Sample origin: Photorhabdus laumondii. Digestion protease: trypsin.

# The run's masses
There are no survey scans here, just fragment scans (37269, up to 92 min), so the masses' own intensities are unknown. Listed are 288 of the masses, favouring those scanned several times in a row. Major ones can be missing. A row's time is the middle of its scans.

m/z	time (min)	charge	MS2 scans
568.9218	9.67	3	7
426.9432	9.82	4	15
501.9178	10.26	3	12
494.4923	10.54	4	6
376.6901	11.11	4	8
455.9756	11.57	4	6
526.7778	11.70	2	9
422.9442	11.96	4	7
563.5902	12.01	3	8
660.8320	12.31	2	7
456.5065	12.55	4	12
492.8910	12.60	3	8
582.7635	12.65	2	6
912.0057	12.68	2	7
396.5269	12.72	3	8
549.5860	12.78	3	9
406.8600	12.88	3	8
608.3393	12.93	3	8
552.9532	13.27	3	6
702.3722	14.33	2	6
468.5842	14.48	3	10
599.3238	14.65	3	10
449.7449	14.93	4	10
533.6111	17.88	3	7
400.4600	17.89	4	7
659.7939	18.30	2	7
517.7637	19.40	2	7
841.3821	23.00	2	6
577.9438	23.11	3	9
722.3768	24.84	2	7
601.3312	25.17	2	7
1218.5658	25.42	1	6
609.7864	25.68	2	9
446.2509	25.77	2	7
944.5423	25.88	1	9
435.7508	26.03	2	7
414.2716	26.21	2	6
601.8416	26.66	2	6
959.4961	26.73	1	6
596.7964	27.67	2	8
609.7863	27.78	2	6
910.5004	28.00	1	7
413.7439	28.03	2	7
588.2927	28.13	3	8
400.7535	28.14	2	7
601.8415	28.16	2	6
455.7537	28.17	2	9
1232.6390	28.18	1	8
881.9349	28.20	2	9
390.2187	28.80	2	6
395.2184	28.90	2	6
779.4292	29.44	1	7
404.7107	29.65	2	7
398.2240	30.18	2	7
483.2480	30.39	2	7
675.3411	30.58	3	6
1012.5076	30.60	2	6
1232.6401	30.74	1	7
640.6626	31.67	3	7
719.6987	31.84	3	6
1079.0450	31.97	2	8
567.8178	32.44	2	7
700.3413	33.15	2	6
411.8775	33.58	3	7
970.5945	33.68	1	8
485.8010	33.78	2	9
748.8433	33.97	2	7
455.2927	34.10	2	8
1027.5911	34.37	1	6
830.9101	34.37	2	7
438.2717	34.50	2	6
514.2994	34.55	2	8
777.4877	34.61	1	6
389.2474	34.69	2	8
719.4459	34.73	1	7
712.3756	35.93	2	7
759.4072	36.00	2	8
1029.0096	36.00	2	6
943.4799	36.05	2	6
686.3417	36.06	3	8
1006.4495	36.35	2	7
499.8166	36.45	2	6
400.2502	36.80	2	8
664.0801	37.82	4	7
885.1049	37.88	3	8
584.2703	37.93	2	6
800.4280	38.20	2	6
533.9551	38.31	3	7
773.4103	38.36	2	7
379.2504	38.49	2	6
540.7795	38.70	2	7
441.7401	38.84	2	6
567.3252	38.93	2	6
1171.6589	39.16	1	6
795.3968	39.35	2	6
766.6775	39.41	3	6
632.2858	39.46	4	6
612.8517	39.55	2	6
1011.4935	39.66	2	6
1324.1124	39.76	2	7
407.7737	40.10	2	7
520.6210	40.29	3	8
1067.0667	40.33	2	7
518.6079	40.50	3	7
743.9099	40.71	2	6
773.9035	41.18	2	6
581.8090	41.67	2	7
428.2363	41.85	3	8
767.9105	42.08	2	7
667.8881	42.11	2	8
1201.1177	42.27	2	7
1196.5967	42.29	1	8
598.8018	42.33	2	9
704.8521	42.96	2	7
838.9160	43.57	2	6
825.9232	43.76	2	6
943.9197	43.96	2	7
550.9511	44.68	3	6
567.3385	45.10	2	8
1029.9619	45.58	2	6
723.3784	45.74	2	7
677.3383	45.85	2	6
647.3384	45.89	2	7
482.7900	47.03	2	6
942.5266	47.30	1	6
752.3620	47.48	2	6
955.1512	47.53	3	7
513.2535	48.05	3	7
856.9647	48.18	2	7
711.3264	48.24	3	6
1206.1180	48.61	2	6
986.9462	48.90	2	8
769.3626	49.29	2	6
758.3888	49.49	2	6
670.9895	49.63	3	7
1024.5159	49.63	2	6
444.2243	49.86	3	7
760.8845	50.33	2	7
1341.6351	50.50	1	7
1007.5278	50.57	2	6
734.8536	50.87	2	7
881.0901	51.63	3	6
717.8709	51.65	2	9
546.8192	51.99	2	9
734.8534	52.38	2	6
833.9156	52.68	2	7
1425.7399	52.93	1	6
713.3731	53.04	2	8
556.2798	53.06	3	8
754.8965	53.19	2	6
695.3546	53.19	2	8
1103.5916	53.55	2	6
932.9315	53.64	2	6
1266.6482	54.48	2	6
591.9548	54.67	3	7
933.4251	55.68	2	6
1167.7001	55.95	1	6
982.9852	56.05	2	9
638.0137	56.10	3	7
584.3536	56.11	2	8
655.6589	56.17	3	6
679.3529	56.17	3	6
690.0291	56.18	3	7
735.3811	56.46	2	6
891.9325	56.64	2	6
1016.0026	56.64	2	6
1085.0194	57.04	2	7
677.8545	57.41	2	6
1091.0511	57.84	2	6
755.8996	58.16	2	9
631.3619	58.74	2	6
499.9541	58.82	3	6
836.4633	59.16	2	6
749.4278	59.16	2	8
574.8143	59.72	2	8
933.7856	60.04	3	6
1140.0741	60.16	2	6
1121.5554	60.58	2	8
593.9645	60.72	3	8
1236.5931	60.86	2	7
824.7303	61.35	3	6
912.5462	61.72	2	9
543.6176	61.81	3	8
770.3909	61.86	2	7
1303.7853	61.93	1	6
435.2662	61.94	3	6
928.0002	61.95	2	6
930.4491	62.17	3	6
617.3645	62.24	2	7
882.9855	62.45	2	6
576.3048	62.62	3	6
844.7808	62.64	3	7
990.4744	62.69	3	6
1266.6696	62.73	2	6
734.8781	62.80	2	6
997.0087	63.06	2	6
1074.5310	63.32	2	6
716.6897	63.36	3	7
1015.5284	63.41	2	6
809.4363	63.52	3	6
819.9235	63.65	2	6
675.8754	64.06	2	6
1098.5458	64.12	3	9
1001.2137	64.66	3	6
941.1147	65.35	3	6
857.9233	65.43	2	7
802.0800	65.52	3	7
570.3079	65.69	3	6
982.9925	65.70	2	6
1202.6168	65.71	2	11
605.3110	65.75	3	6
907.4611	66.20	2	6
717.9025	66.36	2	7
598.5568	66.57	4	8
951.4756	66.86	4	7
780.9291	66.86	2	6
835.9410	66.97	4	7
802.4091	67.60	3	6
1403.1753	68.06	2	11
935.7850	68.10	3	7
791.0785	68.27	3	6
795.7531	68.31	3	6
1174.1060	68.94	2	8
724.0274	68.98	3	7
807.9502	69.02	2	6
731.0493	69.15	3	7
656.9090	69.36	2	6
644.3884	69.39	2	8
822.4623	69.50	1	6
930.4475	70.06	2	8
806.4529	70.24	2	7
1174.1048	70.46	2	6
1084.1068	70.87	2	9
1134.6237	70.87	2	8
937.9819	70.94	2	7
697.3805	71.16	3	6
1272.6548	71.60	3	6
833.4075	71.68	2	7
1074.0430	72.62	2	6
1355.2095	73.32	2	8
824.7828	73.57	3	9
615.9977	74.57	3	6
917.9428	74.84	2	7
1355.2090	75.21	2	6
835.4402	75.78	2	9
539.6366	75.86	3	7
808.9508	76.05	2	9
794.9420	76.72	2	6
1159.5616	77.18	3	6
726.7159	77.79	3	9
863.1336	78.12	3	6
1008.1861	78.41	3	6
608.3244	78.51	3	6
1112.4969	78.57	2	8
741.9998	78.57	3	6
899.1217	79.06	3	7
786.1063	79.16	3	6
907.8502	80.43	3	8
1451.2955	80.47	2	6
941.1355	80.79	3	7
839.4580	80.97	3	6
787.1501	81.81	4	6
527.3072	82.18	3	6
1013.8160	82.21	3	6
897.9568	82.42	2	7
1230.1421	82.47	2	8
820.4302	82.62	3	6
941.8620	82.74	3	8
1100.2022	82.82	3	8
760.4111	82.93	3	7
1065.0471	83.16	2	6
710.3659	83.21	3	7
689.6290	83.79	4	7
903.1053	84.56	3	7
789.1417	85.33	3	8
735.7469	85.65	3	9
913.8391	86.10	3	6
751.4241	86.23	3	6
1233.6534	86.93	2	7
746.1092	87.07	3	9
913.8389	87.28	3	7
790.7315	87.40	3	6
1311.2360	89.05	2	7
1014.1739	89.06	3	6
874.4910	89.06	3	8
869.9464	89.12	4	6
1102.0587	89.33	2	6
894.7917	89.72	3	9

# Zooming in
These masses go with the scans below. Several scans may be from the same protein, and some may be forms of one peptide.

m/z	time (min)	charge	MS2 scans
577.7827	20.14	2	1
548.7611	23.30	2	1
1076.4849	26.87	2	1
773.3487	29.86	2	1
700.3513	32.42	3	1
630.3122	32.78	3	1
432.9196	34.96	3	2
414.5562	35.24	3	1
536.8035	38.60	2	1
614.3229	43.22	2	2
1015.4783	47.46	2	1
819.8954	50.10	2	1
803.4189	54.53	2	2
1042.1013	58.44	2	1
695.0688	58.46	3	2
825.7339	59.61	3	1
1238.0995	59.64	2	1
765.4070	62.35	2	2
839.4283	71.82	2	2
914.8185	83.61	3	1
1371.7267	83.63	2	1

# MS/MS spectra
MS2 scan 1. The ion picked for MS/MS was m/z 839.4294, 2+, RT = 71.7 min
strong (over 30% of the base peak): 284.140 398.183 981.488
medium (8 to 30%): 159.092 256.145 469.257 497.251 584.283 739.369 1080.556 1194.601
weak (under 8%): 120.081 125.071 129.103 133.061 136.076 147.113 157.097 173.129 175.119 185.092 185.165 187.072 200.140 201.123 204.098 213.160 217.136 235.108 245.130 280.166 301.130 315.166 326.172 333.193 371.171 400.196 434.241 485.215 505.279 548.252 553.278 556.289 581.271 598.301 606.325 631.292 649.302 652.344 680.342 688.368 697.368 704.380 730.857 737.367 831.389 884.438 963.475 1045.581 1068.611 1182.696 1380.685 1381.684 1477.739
Candidate sequences: unidentified

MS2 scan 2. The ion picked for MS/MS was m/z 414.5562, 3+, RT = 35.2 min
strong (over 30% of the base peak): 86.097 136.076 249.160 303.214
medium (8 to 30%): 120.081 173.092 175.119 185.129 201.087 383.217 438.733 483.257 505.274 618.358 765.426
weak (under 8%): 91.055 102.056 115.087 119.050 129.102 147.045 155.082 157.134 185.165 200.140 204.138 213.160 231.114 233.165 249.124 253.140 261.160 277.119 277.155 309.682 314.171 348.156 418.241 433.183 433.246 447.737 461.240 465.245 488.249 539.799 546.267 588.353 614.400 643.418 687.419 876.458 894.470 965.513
Candidate sequences: {"YLAEFLSDKR": "99%"}
Protein: Ferrochelatase (hemH, Q7N0P6)
Peak identities: imm L/I = 86.10, imm E = 102.06, imm F = 120.08, imm Y = 136.08, int(LA-CO) = 157.13, int(AE-CO) = 173.09, y1 = 175.12, int(LA) = 185.13, int(AE) = 201.09, int(FL-CO) = 233.17, int(EF-CO) = 249.12, a2 = 249.16, y4^2+ = 253.14, int(FL) = 261.16, int(EF) = 277.12, b2 = 277.16, y2 = 303.21, y5^2+ = 309.68, int(LAE) = 314.17, int(AEF) = 348.16, y6^2+ = 383.22, y3 = 418.24, y7-H2O^2+ = 438.73, y7^2+ = 447.74, int(LAEF) = 461.24, y8^2+ = 483.26, y4-NH3 = 488.25, y4 = 505.27, y9^2+ = 539.80, y5 = 618.36, y6 = 765.43, y7-H2O = 876.46, y7 = 894.47, y8 = 965.51

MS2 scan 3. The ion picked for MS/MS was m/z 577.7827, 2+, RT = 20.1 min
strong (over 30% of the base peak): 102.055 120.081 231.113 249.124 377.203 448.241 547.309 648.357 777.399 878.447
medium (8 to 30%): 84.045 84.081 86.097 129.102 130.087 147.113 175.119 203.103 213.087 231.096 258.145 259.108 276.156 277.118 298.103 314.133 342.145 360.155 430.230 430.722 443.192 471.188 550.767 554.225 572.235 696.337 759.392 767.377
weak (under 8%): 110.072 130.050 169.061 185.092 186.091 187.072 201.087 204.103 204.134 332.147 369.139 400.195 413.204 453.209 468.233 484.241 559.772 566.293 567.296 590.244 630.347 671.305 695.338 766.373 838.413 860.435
Candidate sequences: {"EFTETVATEK": "99%"}
Protein: Aldehyde-alcohol dehydrogenase (adhE, A0A6L9JRQ6)
Peak identities: imm E-H2O = 84.05, imm K-NH3 = 84.08, a1 = 102.06, imm F = 120.08, y1-H2O = 129.10, y1-NH3 = 130.09, y1 = 147.11, int(TE-CO) = 203.10, int(TE-CO) isotope = 204.10, int(TE-H2O) = 213.09, int(TE) = 231.10, a2 = 249.12, y2-H2O = 258.15, b2-H2O = 259.11, y2 = 276.16, b2 = 277.12, int(TET-H2O) = 314.13, int(TET) = 332.15, b3-H2O = 360.16, y3 = 377.20, y4-H2O = 430.23, y8-H2O^2+ = 430.72, y4 = 448.24, y5 = 547.31, b5-H2O = 590.24, y6-H2O = 630.35, y6 = 648.36, y7-H2O = 759.39, y7 = 777.40, y8-H2O = 860.44, y8 = 878.45

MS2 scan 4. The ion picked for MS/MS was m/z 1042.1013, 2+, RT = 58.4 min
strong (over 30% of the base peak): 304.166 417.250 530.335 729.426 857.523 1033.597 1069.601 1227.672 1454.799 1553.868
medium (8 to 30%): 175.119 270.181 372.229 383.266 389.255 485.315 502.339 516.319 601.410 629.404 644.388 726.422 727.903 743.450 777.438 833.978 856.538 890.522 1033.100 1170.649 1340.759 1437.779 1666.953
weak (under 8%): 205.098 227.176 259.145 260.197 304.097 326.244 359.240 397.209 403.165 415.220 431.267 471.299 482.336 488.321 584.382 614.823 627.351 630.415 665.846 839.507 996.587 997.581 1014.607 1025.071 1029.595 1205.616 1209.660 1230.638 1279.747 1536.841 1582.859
Candidate sequences: {"FGVLLVNLGTPDKPTTAAIR": "99%"}
Protein: Ferrochelatase (hemH, Q7N0P6)
Peak identities: y1 = 175.12, b2 = 205.10, int(LL) = 227.18, int(GVL) = 270.18, b3 = 304.17, int(VLL) = 326.24, y3 = 359.24, int(GVLL) = 383.27, a4 = 389.26, b4 = 417.25, a5 = 502.34, b5 = 530.34, a6 = 601.41, b6 = 629.40, b6 isotope = 630.42, b14^2+ = 726.42, y14^2+ = 727.90, y7 = 729.43, b7 = 743.45, y15^2+ = 777.44, y16^2+ = 833.98, b8-NH3 = 839.51, b8 = 856.54, y8 = 857.52, y17^2+ = 890.52, b10-H2O = 996.59, b10-NH3 = 997.58, b10 = 1014.61, parent-H2O^2+ = 1033.10, parent-NH3^2+ = 1033.60, y10 = 1069.60, y11 = 1170.65, b12-NH3 = 1209.66, y12 = 1227.67, y13 = 1340.76, y14-NH3 = 1437.78, y14 = 1454.80, y15-NH3 = 1536.84, y15 = 1553.87, y16 = 1666.95

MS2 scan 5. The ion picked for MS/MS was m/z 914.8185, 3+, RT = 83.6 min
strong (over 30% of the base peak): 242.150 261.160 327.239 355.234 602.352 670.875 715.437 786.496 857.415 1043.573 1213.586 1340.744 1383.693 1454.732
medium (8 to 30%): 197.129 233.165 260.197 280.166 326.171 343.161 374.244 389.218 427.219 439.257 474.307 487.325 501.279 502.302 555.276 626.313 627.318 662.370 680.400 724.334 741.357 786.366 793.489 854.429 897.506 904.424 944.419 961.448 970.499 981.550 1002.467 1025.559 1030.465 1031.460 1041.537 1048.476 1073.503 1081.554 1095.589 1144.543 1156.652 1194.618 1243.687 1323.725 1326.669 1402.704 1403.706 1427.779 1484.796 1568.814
Candidate sequences: {"LAGIPVELGMNYGSPSLEQAIDNLLK": "99%"}
Protein: Ferrochelatase (hemH, Q7N0P6)
Peak identities: int(PV) = 197.13, b3 = 242.15, y2 = 260.20, int(PVE) = 326.17, a4 = 327.24, int(IDN) = 343.16, b4 = 355.23, int(PSLE) = 427.22, int(IPVE) = 439.26, y4 = 487.33, int(PSLEQ) = 555.28, y5 = 602.35, int(PSLEQA) = 626.31, int(PVELGM) = 627.32, y12^2+ = 670.88, b7 = 680.40, y6 = 715.44, b8 = 793.49, y8-NH3 = 897.51, b10 = 981.55, y9-H2O = 1025.56, y9 = 1043.57, b11 = 1095.59, y10 = 1156.65, y22^2+ = 1194.62, y11 = 1243.69, y12-NH3 = 1323.73, y12 = 1340.74, b14 = 1402.70, b14 isotope = 1403.71, y13 = 1427.78, y14 = 1484.80
Likely interfering peptide: NMITGAAQM[Oxidation]DGAILVVAATDGPMPQTR (3+), giving y4 = 501.28, y9 = 1002.47, y10 = 1073.50, y11 = 1144.54

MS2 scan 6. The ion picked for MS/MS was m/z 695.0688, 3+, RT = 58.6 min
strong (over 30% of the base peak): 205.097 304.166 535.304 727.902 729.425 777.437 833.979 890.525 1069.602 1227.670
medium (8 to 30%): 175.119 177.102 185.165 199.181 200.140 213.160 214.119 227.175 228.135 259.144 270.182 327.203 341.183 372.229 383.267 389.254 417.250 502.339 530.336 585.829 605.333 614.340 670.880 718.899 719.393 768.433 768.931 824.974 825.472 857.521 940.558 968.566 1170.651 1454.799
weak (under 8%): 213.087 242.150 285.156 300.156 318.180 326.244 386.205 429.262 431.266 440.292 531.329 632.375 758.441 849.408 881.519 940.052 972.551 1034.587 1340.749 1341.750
Same neutral mass as scan 4, in a different charge state and at about the same time. Recurring here: scan 4's y11, y12, y13, y14, y14^2+, y15^2+, y16^2+ and y17^2+.
Candidate sequences: {"FGVLLVNLGTPDKPTTAAIR": "99%"}
Protein: Ferrochelatase (hemH, Q7N0P6)
Peak identities: y1 = 175.12, a2 = 177.10, int(VL-CO) = 185.17, int(LL-CO) = 199.18, int(NL-CO) = 200.14, b2 = 205.10, int(PD) = 213.09, int(VL) = 213.16, int(VN) = 214.12, int(LL) = 227.18, int(NL) = 228.14, int(GVL) = 270.18, int(NLG) = 285.16, int(PTT) = 300.16, b3 = 304.17, int(VLL) = 326.24, int(LVN) = 327.20, int(PDK) = 341.18, int(GVLL) = 383.27, int(NLGT) = 386.21, a4 = 389.25, b4 = 417.25, y8^2+ = 429.26, int(LLVN) = 440.29, a5 = 502.34, b5 = 530.34, y5 = 531.33, y10^2+ = 535.30, y11^2+ = 585.83, y12-H2O^2+ = 605.33, y12^2+ = 614.34, y6 = 632.38, y13^2+ = 670.88, y14-H2O^2+ = 718.90, y14-NH3^2+ = 719.39, y14^2+ = 727.90, y7 = 729.43, b15-NH3^2+ = 768.43, y15-NH3^2+ = 768.93, y15^2+ = 777.44, y16-H2O^2+ = 824.97, y16-NH3^2+ = 825.47, y16^2+ = 833.98, y8 = 857.52, y17-H2O^2+ = 881.52, y17^2+ = 890.53, y18^2+ = 940.05, y18^2+ isotope = 940.56, y19^2+ = 968.57, y9 = 972.55, y10 = 1069.60, y11 = 1170.65, y12 = 1227.67, y13 = 1340.75, y13 isotope = 1341.75, y14 = 1454.80

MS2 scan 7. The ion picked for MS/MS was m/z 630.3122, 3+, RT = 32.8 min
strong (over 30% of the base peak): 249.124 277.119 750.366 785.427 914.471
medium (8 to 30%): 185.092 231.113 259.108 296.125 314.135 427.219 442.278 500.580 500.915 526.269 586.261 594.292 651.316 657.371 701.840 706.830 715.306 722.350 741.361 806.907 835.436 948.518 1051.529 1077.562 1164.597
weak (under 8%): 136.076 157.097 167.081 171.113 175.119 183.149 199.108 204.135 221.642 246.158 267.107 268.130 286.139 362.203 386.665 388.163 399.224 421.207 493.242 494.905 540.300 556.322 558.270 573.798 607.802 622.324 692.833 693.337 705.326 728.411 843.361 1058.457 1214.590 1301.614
Candidate sequences: {"EFLPTSYHEGATNPVAR": "99%"}
Protein: Aldehyde-alcohol dehydrogenase (adhE, A0A6L9JRQ6)
Peak identities: imm Y = 136.08, int(VA) = 171.11, y1 = 175.12, int(PT) = 199.11, y4^2+ = 221.64, y2 = 246.16, a2 = 249.12, b2-H2O = 259.11, int(HE) = 267.11, int(PTS-H2O) = 268.13, b2 = 277.12, int(PTS) = 286.14, int(SYH) = 388.16, int(LPTS) = 399.22, y4 = 442.28, y14^3+ = 500.58, y14^3+ isotope = 500.92, y10^2+ = 526.27, y5 = 556.32, int(PTSYH) = 586.26, y11^2+ = 607.80, y12^2+ = 651.32, y6 = 657.37, y13-H2O^2+ = 692.83, y13-H2O^2+ isotope = 693.34, y13^2+ = 701.84, int(PTSYHE) = 715.31, y7 = 728.41, y14-H2O^2+ = 741.36, y14^2+ = 750.37, y8 = 785.43, y15^2+ = 806.91, y9 = 914.47, y10 = 1051.53, y11 = 1214.59, y12 = 1301.61

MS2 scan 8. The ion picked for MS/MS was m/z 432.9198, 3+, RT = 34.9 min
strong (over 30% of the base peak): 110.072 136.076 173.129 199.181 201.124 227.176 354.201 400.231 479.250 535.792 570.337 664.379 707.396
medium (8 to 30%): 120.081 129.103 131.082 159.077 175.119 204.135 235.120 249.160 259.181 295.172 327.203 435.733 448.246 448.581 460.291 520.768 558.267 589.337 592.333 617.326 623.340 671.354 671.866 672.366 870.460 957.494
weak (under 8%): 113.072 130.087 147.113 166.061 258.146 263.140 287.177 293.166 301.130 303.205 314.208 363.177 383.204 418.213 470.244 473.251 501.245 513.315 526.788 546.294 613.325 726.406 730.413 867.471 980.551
Candidate sequences: {"LLLSYHGIPQR": "99%"}
Protein: Ferrochelatase (hemH, Q7N0P6)
Peak identities: imm H = 110.07, imm Y = 136.08, int(LS-CO) = 173.13, y1 = 175.12, a2 = 199.18, int(LS) = 201.12, b2 = 227.18, int(YH) = 301.13, int(LLS) = 314.21, y6^2+ = 354.20, y3-NH3 = 383.20, y3 = 400.23, y7^2+ = 435.73, y8-H2O^2+ = 470.24, y8^2+ = 479.25, int(LSYH) = 501.25, y4 = 513.32, y9-H2O^2+ = 526.79, y9^2+ = 535.79, y5 = 570.34, y10^2+ = 592.33, y6 = 707.40, y7 = 870.46, y8 = 957.49

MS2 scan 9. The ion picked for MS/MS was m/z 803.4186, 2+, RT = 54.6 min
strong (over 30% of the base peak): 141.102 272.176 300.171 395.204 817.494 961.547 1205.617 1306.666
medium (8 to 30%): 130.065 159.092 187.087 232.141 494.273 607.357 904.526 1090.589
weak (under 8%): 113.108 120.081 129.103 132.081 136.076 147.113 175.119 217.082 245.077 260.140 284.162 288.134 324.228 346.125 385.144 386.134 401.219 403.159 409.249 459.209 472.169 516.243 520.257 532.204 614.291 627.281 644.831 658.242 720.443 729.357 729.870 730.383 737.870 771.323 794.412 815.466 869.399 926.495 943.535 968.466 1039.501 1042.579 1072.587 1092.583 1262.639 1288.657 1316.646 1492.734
Candidate sequences: {"IWTDEGSPLLVYGR": "99%"}
Protein: Ferrochelatase (hemH, Q7N0P6)
Peak identities: imm Y = 136.08, imm W = 159.09, y1 = 175.12, int(TD) = 217.08, y2 = 232.14, int(DE) = 245.08, int(WT-CO) = 260.14, a2 = 272.18, int(WT) = 288.13, b2 = 300.17, int(PLL) = 324.23, int(TDE) = 346.13, y3 = 395.20, b3 = 401.22, int(WTD) = 403.16, y7^2+ = 409.25, y4 = 494.27, b4 = 516.24, int(WTDE) = 532.20, y5 = 607.36, b5-H2O = 627.28, y12-H2O^2+ = 644.83, y6 = 720.44, y13-H2O^2+ = 737.87, parent-H2O^2+ = 794.41, y7 = 817.49, y8 = 904.53, y9-H2O = 943.54, y9 = 961.55, y10-H2O = 1072.59, y10 = 1090.59, y11 = 1205.62, y12-H2O = 1288.66, y12 = 1306.67, y13 = 1492.73

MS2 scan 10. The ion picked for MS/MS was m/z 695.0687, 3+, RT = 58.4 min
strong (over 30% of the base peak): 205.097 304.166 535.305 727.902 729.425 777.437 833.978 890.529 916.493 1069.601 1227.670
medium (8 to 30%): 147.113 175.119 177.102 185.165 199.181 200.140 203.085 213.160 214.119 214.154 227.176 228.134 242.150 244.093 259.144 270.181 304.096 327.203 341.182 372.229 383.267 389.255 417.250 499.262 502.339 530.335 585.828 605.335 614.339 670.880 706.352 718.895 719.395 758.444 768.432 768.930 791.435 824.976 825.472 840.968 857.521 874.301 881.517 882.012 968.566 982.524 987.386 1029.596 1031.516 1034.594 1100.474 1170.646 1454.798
The same precursor as scan 6 and at about the same time. Recurring here: scan 6's y12^2+, y13^2+, y14, y14^2+, y15^2+, y16^2+, y17^2+ and y19^2+.
Candidate sequences: {"FGVLLVNLGTPDKPTTAAIR": "99%"}
Protein: Ferrochelatase (hemH, Q7N0P6)
Peak identities: y1 = 175.12, a2 = 177.10, int(VL-CO) = 185.17, int(LL-CO) = 199.18, int(NL-CO) = 200.14, b2 = 205.10, int(VL) = 213.16, int(VN) = 214.12, int(LL) = 227.18, int(NL) = 228.13, int(GVL) = 270.18, b3 = 304.17, int(LVN) = 327.20, int(PDK) = 341.18, int(GVLL) = 383.27, a4 = 389.26, b4 = 417.25, a5 = 502.34, b5 = 530.34, y10^2+ = 535.31, y11^2+ = 585.83, y12-H2O^2+ = 605.34, y12^2+ = 614.34, y13^2+ = 670.88, y14-H2O^2+ = 718.90, y14-NH3^2+ = 719.40, y14^2+ = 727.90, y7 = 729.43, b15-NH3^2+ = 768.43, y15-NH3^2+ = 768.93, y15^2+ = 777.44, y16-H2O^2+ = 824.98, y16-NH3^2+ = 825.47, y16^2+ = 833.98, y8 = 857.52, y17-H2O^2+ = 881.52, y17-NH3^2+ = 882.01, y17^2+ = 890.53, y19^2+ = 968.57, y10 = 1069.60, y11 = 1170.65, y12 = 1227.67, y14 = 1454.80

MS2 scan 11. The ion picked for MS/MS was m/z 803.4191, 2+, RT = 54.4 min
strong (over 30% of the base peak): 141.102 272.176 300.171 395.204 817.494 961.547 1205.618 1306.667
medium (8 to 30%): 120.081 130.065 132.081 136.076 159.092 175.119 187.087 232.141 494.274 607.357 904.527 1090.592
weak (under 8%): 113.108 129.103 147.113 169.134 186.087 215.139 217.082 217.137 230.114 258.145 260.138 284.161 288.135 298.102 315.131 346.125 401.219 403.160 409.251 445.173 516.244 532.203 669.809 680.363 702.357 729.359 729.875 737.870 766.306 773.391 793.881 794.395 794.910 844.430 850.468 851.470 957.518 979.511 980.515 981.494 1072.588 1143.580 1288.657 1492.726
Same precursor as scan 9 and at about the same time. Shared peaks include scan 9's y5, y7, y7^2+, y8, y9, y10, y11 and y12.
Candidate sequences: {"IWTDEGSPLLVYGR": "99%"}
Protein: Ferrochelatase (hemH, Q7N0P6)
Peak identities: imm Y = 136.08, imm W = 159.09, y1 = 175.12, int(TD) = 217.08, y2 = 232.14, int(WT-CO) = 260.14, a2 = 272.18, int(WT) = 288.14, b2 = 300.17, int(TDE) = 346.13, y3 = 395.20, b3 = 401.22, int(WTD) = 403.16, y7^2+ = 409.25, y4 = 494.27, b4 = 516.24, int(WTDE) = 532.20, y5 = 607.36, y13-H2O^2+ = 737.87, parent-NH3^2+ = 794.91, y7 = 817.49, y8 = 904.53, y9 = 961.55, y10-H2O = 1072.59, y10 = 1090.59, y11 = 1205.62, y12-H2O = 1288.66, y12 = 1306.67
Likely interfering peptide: NADHAEQPVVNYLLAAEAAQQR (3+), giving b2 = 186.09, y6 = 702.36, b7 = 766.31, y7 = 773.39, y8 = 844.43, y9 = 957.52

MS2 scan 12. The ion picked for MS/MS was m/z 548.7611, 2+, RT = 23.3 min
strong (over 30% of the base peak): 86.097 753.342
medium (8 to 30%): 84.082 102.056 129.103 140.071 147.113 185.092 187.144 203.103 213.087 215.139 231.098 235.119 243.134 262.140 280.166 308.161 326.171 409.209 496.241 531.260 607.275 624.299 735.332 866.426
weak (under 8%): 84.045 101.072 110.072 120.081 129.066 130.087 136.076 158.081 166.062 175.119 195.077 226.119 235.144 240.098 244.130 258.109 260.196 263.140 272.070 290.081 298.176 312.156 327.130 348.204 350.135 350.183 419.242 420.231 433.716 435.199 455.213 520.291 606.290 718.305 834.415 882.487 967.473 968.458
Candidate sequences: {"ETIEQSFDK": "99%"}
Protein: Ferrochelatase (hemH, Q7N0P6)
Peak identities: imm E-H2O = 84.05, imm K-NH3 = 84.08, imm L/I = 86.10, imm Q = 101.07, a1 = 102.06, imm F = 120.08, y1-H2O = 129.10, y1-NH3 = 130.09, y1 = 147.11, int(TI-CO) = 187.14, a2 = 203.10, b2-H2O = 213.09, int(TI) = 215.14, b2 = 231.10, int(EQ-H2O) = 240.10, int(IE) = 243.13, y2-H2O = 244.13, int(EQ) = 258.11, y2 = 262.14, y2 isotope = 263.14, b3-H2O = 326.17, int(SFD) = 350.14, y3 = 409.21, y7^2+ = 433.72, b4-H2O = 455.21, y4 = 496.24, y5-H2O = 606.29, y5-NH3 = 607.28, y5 = 624.30, y6-H2O = 735.33, y6 = 753.34, y7 = 866.43, y8 = 967.47

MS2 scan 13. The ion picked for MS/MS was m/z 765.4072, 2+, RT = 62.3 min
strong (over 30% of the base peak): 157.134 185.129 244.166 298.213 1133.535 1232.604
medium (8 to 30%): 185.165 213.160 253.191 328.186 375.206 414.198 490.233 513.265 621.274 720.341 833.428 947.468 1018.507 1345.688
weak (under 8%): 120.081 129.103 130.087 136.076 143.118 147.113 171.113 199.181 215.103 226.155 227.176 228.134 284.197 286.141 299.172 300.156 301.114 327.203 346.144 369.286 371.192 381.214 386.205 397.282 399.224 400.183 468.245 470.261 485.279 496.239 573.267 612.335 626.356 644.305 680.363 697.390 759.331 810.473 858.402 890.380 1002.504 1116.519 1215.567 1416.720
Candidate sequences: {"IAIVDANLVMDMPK": "99%"}
Protein: Aldehyde-alcohol dehydrogenase (adhE, A0A6L9JRQ6)
Peak identities: y1-H2O = 129.10, y1-NH3 = 130.09, y1 = 147.11, a2 = 157.13, b2 = 185.13, int(IV-CO) = 185.17, int(IV) = 213.16, int(VD) = 215.10, y2-H2O = 226.16, int(NL) = 228.13, y2 = 244.17, int(AIV) = 284.20, int(VDA) = 286.14, b3 = 298.21, int(ANL) = 299.17, int(DAN) = 301.11, int(NLV) = 327.20, int(IVD) = 328.19, int(VMD) = 346.14, a4 = 369.29, y3 = 375.21, b4 = 397.28, int(AIVD) = 399.22, int(VDAN) = 400.18, int(DANL) = 414.20, y4 = 490.23, y5 = 621.27, b7-NH3 = 680.36, b7 = 697.39, y6 = 720.34, b8 = 810.47, y7 = 833.43, y8 = 947.47, y9 = 1018.51, y10 = 1133.54, y11-NH3 = 1215.57, y11 = 1232.60, y12 = 1345.69, y13 = 1416.72

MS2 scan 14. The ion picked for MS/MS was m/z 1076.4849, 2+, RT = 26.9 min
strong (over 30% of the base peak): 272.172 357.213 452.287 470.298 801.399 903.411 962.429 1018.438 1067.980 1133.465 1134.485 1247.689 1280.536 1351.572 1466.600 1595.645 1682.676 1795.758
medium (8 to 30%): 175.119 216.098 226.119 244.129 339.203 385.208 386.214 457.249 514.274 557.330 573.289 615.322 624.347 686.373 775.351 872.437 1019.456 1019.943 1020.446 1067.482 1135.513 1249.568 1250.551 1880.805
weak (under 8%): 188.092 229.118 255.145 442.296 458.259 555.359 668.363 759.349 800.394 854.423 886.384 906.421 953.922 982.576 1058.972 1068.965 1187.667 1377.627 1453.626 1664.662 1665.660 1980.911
Candidate sequences: {"IDKLSEDAFDDQC[Carbamidomethyl]TGANPR": "99%"}
Protein: Aldehyde-alcohol dehydrogenase (adhE, A0A6L9JRQ6)
Peak identities: y1 = 175.12, b2 = 229.12, int(DK) = 244.13, y2-NH3 = 255.15, y2 = 272.17, b3-H2O = 339.20, b3 = 357.21, y3 = 386.21, a4 = 442.30, b4-H2O = 452.29, y4 = 457.25, int(KLSE) = 458.26, b4 = 470.30, y5 = 514.27, b5 = 557.33, y6 = 615.32, b6-H2O = 668.36, b6 = 686.37, y7 = 775.35, b7 = 801.40, b8-H2O = 854.42, b8 = 872.44, y8-NH3 = 886.38, y8 = 903.41, y17-NH3^2+ = 953.92, y17^2+ = 962.43, y9 = 1018.44, y9 isotope = 1019.46, y18^2+ = 1019.94, y18^2+ isotope = 1020.45, parent-H2O^2+ = 1067.48, parent-NH3^2+ = 1067.98, y10 = 1133.47, y10 isotope = 1134.49, b11 = 1249.57, b11 isotope = 1250.55, y11 = 1280.54, y12 = 1351.57, b12 = 1377.63, y13 = 1466.60, y14 = 1595.65, y15-H2O = 1664.66, y15-NH3 = 1665.66, y15 = 1682.68, y16 = 1795.76, b17 = 1880.81

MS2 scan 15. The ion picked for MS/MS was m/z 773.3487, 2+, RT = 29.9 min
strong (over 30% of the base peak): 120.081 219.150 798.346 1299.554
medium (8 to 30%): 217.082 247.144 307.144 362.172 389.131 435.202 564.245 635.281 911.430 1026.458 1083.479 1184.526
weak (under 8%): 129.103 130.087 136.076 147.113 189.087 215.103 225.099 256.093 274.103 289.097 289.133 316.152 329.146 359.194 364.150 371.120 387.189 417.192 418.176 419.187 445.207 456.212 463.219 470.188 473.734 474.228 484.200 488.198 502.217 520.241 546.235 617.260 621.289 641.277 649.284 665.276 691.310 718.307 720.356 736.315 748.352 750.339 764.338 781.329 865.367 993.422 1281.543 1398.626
Candidate sequences: {"FVDTGDIYAEQC[Carbamidomethyl]K": "99%"}
Protein: Ferrochelatase (hemH, Q7N0P6)
Peak identities: imm F = 120.08, y1-H2O = 129.10, y1-NH3 = 130.09, imm Y = 136.08, y1 = 147.11, int(DT-CO) = 189.09, int(VD) = 215.10, int(DT) = 217.08, a2 = 219.15, b2 = 247.14, int(DTG-H2O) = 256.09, int(DTG) = 274.10, int(QC[Carbamidomethyl]) = 289.10, y2-H2O = 289.13, y2 = 307.14, int(VDT) = 316.15, int(AEQ) = 329.15, b3 = 362.17, int(YAE) = 364.15, int(TGDI) = 387.19, int(DTGD) = 389.13, y3-H2O = 417.19, y3-NH3 = 418.18, y3-NH3 isotope = 419.19, y3 = 435.20, b4-H2O = 445.21, b4 = 463.22, b5 = 520.24, y4-H2O = 546.24, y4 = 564.25, b6-H2O = 617.26, y11-H2O^2+ = 641.28, a7 = 720.36, b7 = 748.35, parent-H2O^2+ = 764.34, y6 = 798.35, y8 = 1026.46, y9 = 1083.48, y10 = 1184.53, y11-H2O = 1281.54, y11 = 1299.55, y12 = 1398.63

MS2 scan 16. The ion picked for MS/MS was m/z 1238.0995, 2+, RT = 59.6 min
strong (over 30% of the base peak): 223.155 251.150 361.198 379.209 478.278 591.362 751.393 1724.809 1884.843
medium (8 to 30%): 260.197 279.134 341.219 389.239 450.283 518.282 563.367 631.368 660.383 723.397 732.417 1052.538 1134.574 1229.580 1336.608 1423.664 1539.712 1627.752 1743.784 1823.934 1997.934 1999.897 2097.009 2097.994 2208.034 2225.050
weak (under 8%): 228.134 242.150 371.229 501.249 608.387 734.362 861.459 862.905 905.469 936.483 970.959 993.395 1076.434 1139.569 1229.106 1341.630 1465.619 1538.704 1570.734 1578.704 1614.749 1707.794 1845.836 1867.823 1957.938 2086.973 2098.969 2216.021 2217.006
Candidate sequences: {"HIQVLC[Carbamidomethyl]PGFSSDC[Carbamidomethyl]LETLEEIK": "99%"}
Protein: Ferrochelatase (hemH, Q7N0P6)
Peak identities: a2 = 223.16, int(QV) = 228.13, int(IQ) = 242.15, b2 = 251.15, y2 = 260.20, int(IQV) = 341.22, b3-H2O = 361.20, y3-H2O = 371.23, b3 = 379.21, y3 = 389.24, a4 = 450.28, b4 = 478.28, int(QVLC[Carbamidomethyl]) = 501.25, y4 = 518.28, a5 = 563.37, b5 = 591.36, y5 = 631.37, a6 = 723.40, y6 = 732.42, b6-NH3 = 734.36, b6 = 751.39, y7 = 861.46, y15^2+ = 862.91, b8 = 905.47, b17-NH3^2+ = 970.96, b9 = 1052.54, y9 = 1134.57, b10 = 1139.57, parent-H2O^2+ = 1229.11, parent-NH3^2+ = 1229.58, b12 = 1341.63, y12 = 1423.66, y13 = 1570.73, b14 = 1614.75, y14 = 1627.75, y15-NH3 = 1707.79, y15 = 1724.81, b15 = 1743.78, y16-NH3 = 1867.82, y16 = 1884.84, y17 = 1997.93, b18 = 2086.97, y18 = 2097.01, y18 isotope = 2097.99, y18 2nd isotope = 2098.97, y19-NH3 = 2208.03, b19 = 2216.02, b19 isotope = 2217.01, y19 = 2225.05

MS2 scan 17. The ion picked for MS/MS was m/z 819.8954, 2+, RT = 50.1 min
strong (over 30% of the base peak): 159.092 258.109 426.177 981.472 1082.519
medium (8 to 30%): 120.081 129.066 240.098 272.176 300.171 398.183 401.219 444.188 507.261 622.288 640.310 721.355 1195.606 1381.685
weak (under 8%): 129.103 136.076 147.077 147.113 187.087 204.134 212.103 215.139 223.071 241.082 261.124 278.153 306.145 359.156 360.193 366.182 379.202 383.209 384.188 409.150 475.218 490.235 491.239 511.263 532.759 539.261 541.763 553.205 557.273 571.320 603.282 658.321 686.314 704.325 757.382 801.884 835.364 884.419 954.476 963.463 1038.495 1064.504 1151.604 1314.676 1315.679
Candidate sequences: {"EQWLTPYVDQTMK": "99%"}
Protein: Ferrochelatase (hemH, Q7N0P6)
Peak identities: y1-H2O = 129.10, imm Y = 136.08, y1 = 147.11, imm W = 159.09, int(LT) = 215.14, b2-H2O = 240.10, b2-NH3 = 241.08, b2 = 258.11, y2-NH3 = 261.12, int(WL-CO) = 272.18, y2 = 278.15, int(WL) = 300.17, int(PYV) = 360.19, y3 = 379.20, int(WLT-H2O) = 383.21, int(WLT) = 401.22, b3-H2O = 426.18, b3 = 444.19, int(PYVD) = 475.22, y4-NH3 = 490.24, y8^2+ = 491.24, y4 = 507.26, y9-H2O^2+ = 532.76, b4-H2O = 539.26, y9^2+ = 541.76, b4 = 557.27, int(PYVDQ) = 603.28, y5 = 622.29, b5-H2O = 640.31, b5 = 658.32, y6-NH3 = 704.33, y6 = 721.36, y7 = 884.42, y8-H2O = 963.46, y8 = 981.47, y9-H2O = 1064.50, y9 = 1082.52, y10 = 1195.61, y11 = 1381.69

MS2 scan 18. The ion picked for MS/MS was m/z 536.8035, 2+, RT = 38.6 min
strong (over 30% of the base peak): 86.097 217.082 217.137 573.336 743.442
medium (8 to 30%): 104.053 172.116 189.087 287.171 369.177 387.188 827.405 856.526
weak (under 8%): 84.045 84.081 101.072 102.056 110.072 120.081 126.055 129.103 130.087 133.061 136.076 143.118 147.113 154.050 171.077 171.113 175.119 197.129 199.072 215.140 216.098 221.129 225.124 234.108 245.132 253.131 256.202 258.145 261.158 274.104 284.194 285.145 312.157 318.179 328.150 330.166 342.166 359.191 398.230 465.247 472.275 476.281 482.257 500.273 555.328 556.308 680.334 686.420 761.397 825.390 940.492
Candidate sequences: {"SELGIPTSIR": "99%"}
Protein: Aldehyde-alcohol dehydrogenase (adhE, A0A6L9JRQ6)
Peak identities: imm E-H2O = 84.05, imm L/I = 86.10, imm E = 102.06, int(LG-CO) = 143.12, int(LG) = 171.11, y1 = 175.12, a2 = 189.09, b2-H2O = 199.07, b2 = 217.08, int(LGI) = 284.19, y5^2+ = 287.17, b3-H2O = 312.16, b3 = 330.17, a4 = 359.19, b4-H2O = 369.18, b4 = 387.19, a5 = 472.28, y4 = 476.28, b5-H2O = 482.26, b5 = 500.27, y5-H2O = 555.33, y5-NH3 = 556.31, y5 = 573.34, y6 = 686.42, y7 = 743.44, y8 = 856.53
Likely interfering peptide: MIFSQFGNK (2+), giving y1 = 147.11, b2 = 245.13, y2 = 261.16, y3 = 318.18, y4 = 465.25, y6 = 680.33, y7 = 827.41, y8 = 940.49

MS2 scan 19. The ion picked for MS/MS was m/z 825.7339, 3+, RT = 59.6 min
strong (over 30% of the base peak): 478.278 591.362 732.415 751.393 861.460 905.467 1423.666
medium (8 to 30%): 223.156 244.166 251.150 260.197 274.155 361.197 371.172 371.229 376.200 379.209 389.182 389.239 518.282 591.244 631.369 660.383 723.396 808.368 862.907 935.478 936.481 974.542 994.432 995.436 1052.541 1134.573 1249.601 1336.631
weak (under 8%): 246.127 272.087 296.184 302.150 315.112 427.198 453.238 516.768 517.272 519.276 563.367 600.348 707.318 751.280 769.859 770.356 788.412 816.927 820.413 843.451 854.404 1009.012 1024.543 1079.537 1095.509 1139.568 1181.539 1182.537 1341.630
The same neutral mass as scan 16, in a different charge state and at about the same time. The peaks in common include scan 16's y3, y4, y5, y6, y7, y9, y12 and y15^2+.
Candidate sequences: {"HIQVLC[Carbamidomethyl]PGFSSDC[Carbamidomethyl]LETLEEIK": "99%"}
Protein: Ferrochelatase (hemH, Q7N0P6)
Peak identities: a2 = 223.16, b2 = 251.15, y2 = 260.20, b5^2+ = 296.18, int(PGF) = 302.15, int(C[Carbamidomethyl]PG) = 315.11, b3-H2O = 361.20, int(LC[Carbamidomethyl]P) = 371.17, y3-H2O = 371.23, b6^2+ = 376.20, b3 = 379.21, int(PGFS) = 389.18, y3 = 389.24, b8^2+ = 453.24, b4 = 478.28, y4 = 518.28, a5 = 563.37, int(PGFSSD) = 591.24, b5 = 591.36, y5 = 631.37, a6 = 723.40, y6 = 732.42, b6 = 751.39, y7-H2O = 843.45, y7 = 861.46, y15^2+ = 862.91, b8 = 905.47, y8 = 974.54, a9 = 1024.54, b9 = 1052.54, y9 = 1134.57, b10 = 1139.57, y10 = 1249.60, y11 = 1336.63, b12 = 1341.63, y12 = 1423.67
Likely interfering peptide: FLLHYNFPPYSVGETGMMGSPK (3+), giving y2 = 244.17, y7 = 707.32, b6 = 788.41, y8 = 808.37, b7 = 935.48, y10 = 994.43

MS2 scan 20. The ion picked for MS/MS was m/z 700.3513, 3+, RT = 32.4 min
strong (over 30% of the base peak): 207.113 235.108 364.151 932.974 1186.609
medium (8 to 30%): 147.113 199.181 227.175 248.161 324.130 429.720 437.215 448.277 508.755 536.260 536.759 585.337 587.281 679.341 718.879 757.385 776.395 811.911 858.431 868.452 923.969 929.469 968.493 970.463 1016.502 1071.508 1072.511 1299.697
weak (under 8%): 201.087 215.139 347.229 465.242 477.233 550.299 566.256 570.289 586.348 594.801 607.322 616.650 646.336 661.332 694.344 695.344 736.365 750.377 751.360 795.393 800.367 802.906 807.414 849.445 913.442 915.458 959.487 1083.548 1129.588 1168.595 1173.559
Candidate sequences: {"YAEIADHLGLSATGDHTVTK": "99%"}
Protein: Aldehyde-alcohol dehydrogenase (adhE, A0A6L9JRQ6)
Peak identities: y1 = 147.11, int(AE) = 201.09, a2 = 207.11, b2 = 235.11, y2 = 248.16, int(ADH) = 324.13, y3 = 347.23, b3 = 364.15, y8^2+ = 429.72, int(IADH) = 437.22, y4 = 448.28, y9^2+ = 465.24, b4 = 477.23, y10^2+ = 508.76, y5 = 585.34, y5 isotope = 586.35, parent-H2O^3+ = 694.34, y14^2+ = 718.88, y7 = 757.39, y15^2+ = 776.40, y16-H2O^2+ = 802.91, y16^2+ = 811.91, y8 = 858.43, y17^2+ = 868.45, b8 = 913.44, y18-H2O^2+ = 923.97, y9 = 929.47, y18^2+ = 932.97, y19-H2O^2+ = 959.49, y19^2+ = 968.49, b9 = 970.46, y10 = 1016.50, b10 = 1083.55, y11 = 1129.59, y12-H2O = 1168.60, y12 = 1186.61, y13 = 1299.70

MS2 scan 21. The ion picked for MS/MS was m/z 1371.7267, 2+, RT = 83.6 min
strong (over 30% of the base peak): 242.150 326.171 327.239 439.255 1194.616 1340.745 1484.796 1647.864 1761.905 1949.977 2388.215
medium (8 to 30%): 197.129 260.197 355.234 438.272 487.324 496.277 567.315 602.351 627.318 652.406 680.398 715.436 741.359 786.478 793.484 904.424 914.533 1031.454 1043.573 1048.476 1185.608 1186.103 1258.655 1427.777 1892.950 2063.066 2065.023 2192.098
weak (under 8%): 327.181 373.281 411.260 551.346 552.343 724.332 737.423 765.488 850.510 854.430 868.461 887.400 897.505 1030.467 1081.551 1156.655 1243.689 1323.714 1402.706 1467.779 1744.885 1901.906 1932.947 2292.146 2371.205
The same neutral mass as scan 5, in a different charge state and at about the same time. Shared peaks include that scan's y6, y9, y10, y11, y12, y13, y14 and y22^2+.
Candidate sequences: {"LAGIPVELGMNYGSPSLEQAIDNLLK": "99%"}
Protein: Ferrochelatase (hemH, Q7N0P6)
Peak identities: int(PV) = 197.13, b3 = 242.15, y2 = 260.20, int(PVE) = 326.17, a4 = 327.24, b4 = 355.23, y3 = 373.28, int(IPVE) = 439.26, y4 = 487.32, int(PVELG) = 496.28, y5 = 602.35, int(PVELGM) = 627.32, a7 = 652.41, b7 = 680.40, y6 = 715.44, a8 = 765.49, y7 = 786.48, b8 = 793.48, b9 = 850.51, y8-NH3 = 897.51, y8 = 914.53, y9 = 1043.57, y10 = 1156.66, y22-H2O^2+ = 1185.61, y22-NH3^2+ = 1186.10, y22^2+ = 1194.62, y11 = 1243.69, b12 = 1258.66, y12-NH3 = 1323.71, y12 = 1340.75, b14 = 1402.71, y13 = 1427.78, y14-NH3 = 1467.78, y14 = 1484.80, y15 = 1647.86, y16-NH3 = 1744.89, y16 = 1761.91, y17 = 1892.95, y18-NH3 = 1932.95, y18 = 1949.98, y19 = 2063.07, y20 = 2192.10, y22-NH3 = 2371.21, y22 = 2388.22

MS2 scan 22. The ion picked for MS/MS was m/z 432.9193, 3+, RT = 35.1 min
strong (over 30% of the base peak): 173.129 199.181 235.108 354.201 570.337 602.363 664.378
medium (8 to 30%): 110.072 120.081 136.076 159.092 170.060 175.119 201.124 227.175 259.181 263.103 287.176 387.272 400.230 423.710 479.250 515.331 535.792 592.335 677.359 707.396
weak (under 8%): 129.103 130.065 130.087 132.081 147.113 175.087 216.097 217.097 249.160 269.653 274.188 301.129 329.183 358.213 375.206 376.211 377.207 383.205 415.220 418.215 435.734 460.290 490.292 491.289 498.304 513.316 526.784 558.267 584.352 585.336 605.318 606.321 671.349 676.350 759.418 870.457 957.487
Same precursor as scan 8 and at about the same time. Recurring here: scan 8's y6, y6^2+, y7, y7^2+, y8, y8^2+, y9^2+ and y10^2+.
Candidate sequences: {"LLLSYHGIPQR": "99%"}
Protein: Ferrochelatase (hemH, Q7N0P6)
Peak identities: imm H = 110.07, imm Y = 136.08, y1 = 175.12, a2 = 199.18, b2 = 227.18, y6^2+ = 354.20, y3-NH3 = 383.21, y3 = 400.23, y7^2+ = 435.73, y8^2+ = 479.25, y4 = 513.32, y9-H2O^2+ = 526.78, y9^2+ = 535.79, y5 = 570.34, y10^2+ = 592.34, y6 = 707.40, y7 = 870.46, y8 = 957.49

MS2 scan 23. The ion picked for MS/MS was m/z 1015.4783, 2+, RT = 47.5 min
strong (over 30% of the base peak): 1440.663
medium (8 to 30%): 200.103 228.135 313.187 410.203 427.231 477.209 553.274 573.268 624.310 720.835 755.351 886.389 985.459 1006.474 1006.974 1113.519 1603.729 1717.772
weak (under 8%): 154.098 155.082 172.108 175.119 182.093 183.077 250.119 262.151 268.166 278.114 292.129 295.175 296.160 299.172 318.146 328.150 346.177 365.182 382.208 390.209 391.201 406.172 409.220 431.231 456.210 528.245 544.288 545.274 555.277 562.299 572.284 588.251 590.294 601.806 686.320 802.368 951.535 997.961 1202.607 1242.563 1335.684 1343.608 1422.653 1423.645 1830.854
Candidate sequences: {"QAINYPTEQVMMAYQSR": "99%"}
Protein: Ferrochelatase (hemH, Q7N0P6)
Peak identities: a2 = 172.11, y1 = 175.12, b2-H2O = 182.09, b2-NH3 = 183.08, b2 = 200.10, int(IN) = 228.14, int(NY-CO) = 250.12, y2 = 262.15, int(NY) = 278.11, int(YQ) = 292.13, b3-H2O = 295.18, b3-NH3 = 296.16, int(AIN) = 299.17, b3 = 313.19, int(PTE) = 328.15, y3 = 390.21, int(INY) = 391.20, b4-H2O = 409.22, b4-NH3 = 410.20, b4 = 427.23, int(PTEQ) = 456.21, y4 = 553.27, int(PTEQV) = 555.28, a5 = 562.30, b5-H2O = 572.28, b5-NH3 = 573.27, b5 = 590.29, y5 = 624.31, int(PTEQVM) = 686.32, y12^2+ = 720.84, y6 = 755.35, y13^2+ = 802.37, y7 = 886.39, y8 = 985.46, parent-H2O^2+ = 1006.47, parent-NH3^2+ = 1006.97, y9 = 1113.52, y10 = 1242.56, y11 = 1343.61, y12-H2O = 1422.65, y12-NH3 = 1423.65, y12 = 1440.66, y13 = 1603.73, y14 = 1717.77, y15 = 1830.85

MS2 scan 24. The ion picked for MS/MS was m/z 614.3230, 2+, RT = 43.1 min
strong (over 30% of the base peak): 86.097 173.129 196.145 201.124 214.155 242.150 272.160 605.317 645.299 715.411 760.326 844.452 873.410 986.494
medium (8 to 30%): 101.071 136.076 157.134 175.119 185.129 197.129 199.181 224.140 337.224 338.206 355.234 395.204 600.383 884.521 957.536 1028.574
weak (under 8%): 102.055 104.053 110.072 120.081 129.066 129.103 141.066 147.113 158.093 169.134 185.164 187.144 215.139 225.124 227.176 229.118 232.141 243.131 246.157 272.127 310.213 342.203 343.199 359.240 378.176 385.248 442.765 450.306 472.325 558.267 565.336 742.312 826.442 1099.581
Candidate sequences: {"QLLLDSYYGR": "99%"}
Protein: Aldehyde-alcohol dehydrogenase (adhE, A0A6L9JRQ6)
Peak identities: imm L/I = 86.10, a1 = 101.07, imm Y = 136.08, y1-NH3 = 158.09, y1 = 175.12, int(LL-CO) = 199.18, int(LD-CO) = 201.12, a2 = 214.16, b2-H2O = 224.14, b2-NH3 = 225.12, int(LL) = 227.18, int(LD) = 229.12, y2 = 232.14, b2 = 242.15, b3-H2O = 337.22, b3-NH3 = 338.21, int(LLD) = 342.20, b3 = 355.23, y3-NH3 = 378.18, y3 = 395.20, b4-H2O = 450.31, y4 = 558.27, b5-H2O = 565.34, parent-H2O^2+ = 605.32, y5 = 645.30, y6-H2O = 742.31, y6 = 760.33, y7 = 873.41, y8 = 986.49, y9 = 1099.58

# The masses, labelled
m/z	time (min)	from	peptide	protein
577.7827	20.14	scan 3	EFTETVATEK	adhE
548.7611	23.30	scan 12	ETIEQSFDK	hemH
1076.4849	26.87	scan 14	IDKLSEDAFDDQC[Carbamidomethyl]TGANPR	adhE
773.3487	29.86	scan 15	FVDTGDIYAEQC[Carbamidomethyl]K	hemH
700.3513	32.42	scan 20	YAEIADHLGLSATGDHTVTK	adhE
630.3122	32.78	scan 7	EFLPTSYHEGATNPVAR	adhE
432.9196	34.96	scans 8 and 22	LLLSYHGIPQR	hemH
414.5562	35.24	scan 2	YLAEFLSDKR	hemH
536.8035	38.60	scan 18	SELGIPTSIR	adhE
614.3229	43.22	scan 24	QLLLDSYYGR	adhE
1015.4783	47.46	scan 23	QAINYPTEQVMMAYQSR	hemH
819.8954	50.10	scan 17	EQWLTPYVDQTMK	hemH
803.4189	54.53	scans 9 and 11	IWTDEGSPLLVYGR	hemH
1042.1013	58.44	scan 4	FGVLLVNLGTPDKPTTAAIR	hemH
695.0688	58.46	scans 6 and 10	FGVLLVNLGTPDKPTTAAIR	hemH
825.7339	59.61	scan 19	HIQVLC[Carbamidomethyl]PGFSSDC[Carbamidomethyl]LETLEEIK	hemH
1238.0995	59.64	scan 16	HIQVLC[Carbamidomethyl]PGFSSDC[Carbamidomethyl]LETLEEIK	hemH
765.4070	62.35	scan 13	IAIVDANLVMDMPK	adhE
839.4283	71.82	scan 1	unknown	-
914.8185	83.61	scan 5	LAGIPVELGMNYGSPSLEQAIDNLLK	hemH
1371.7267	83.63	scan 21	LAGIPVELGMNYGSPSLEQAIDNLLK	hemH

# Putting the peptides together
- Scans 2, 4, 5, 6, 8, 9, 10, 11, 12, 15, 16, 17, 19, 21, 22 and 23: 10 peptides of Ferrochelatase (hemH, Q7N0P6). These scans cover residues 6-25, 27-36, 68-81, 91-116, 174-182, 189-212, 220-236, 240-252 and 261-281 of its 325 residues.
- Scans 3, 7, 13, 14, 18, 20 and 24: 7 peptides of Aldehyde-alcohol dehydrogenase (adhE, A0A6L9JRQ6). These scans cover residues 631-644, 684-700, 775-794, 807-816, 829-847 and 856-875 of its 877 residues.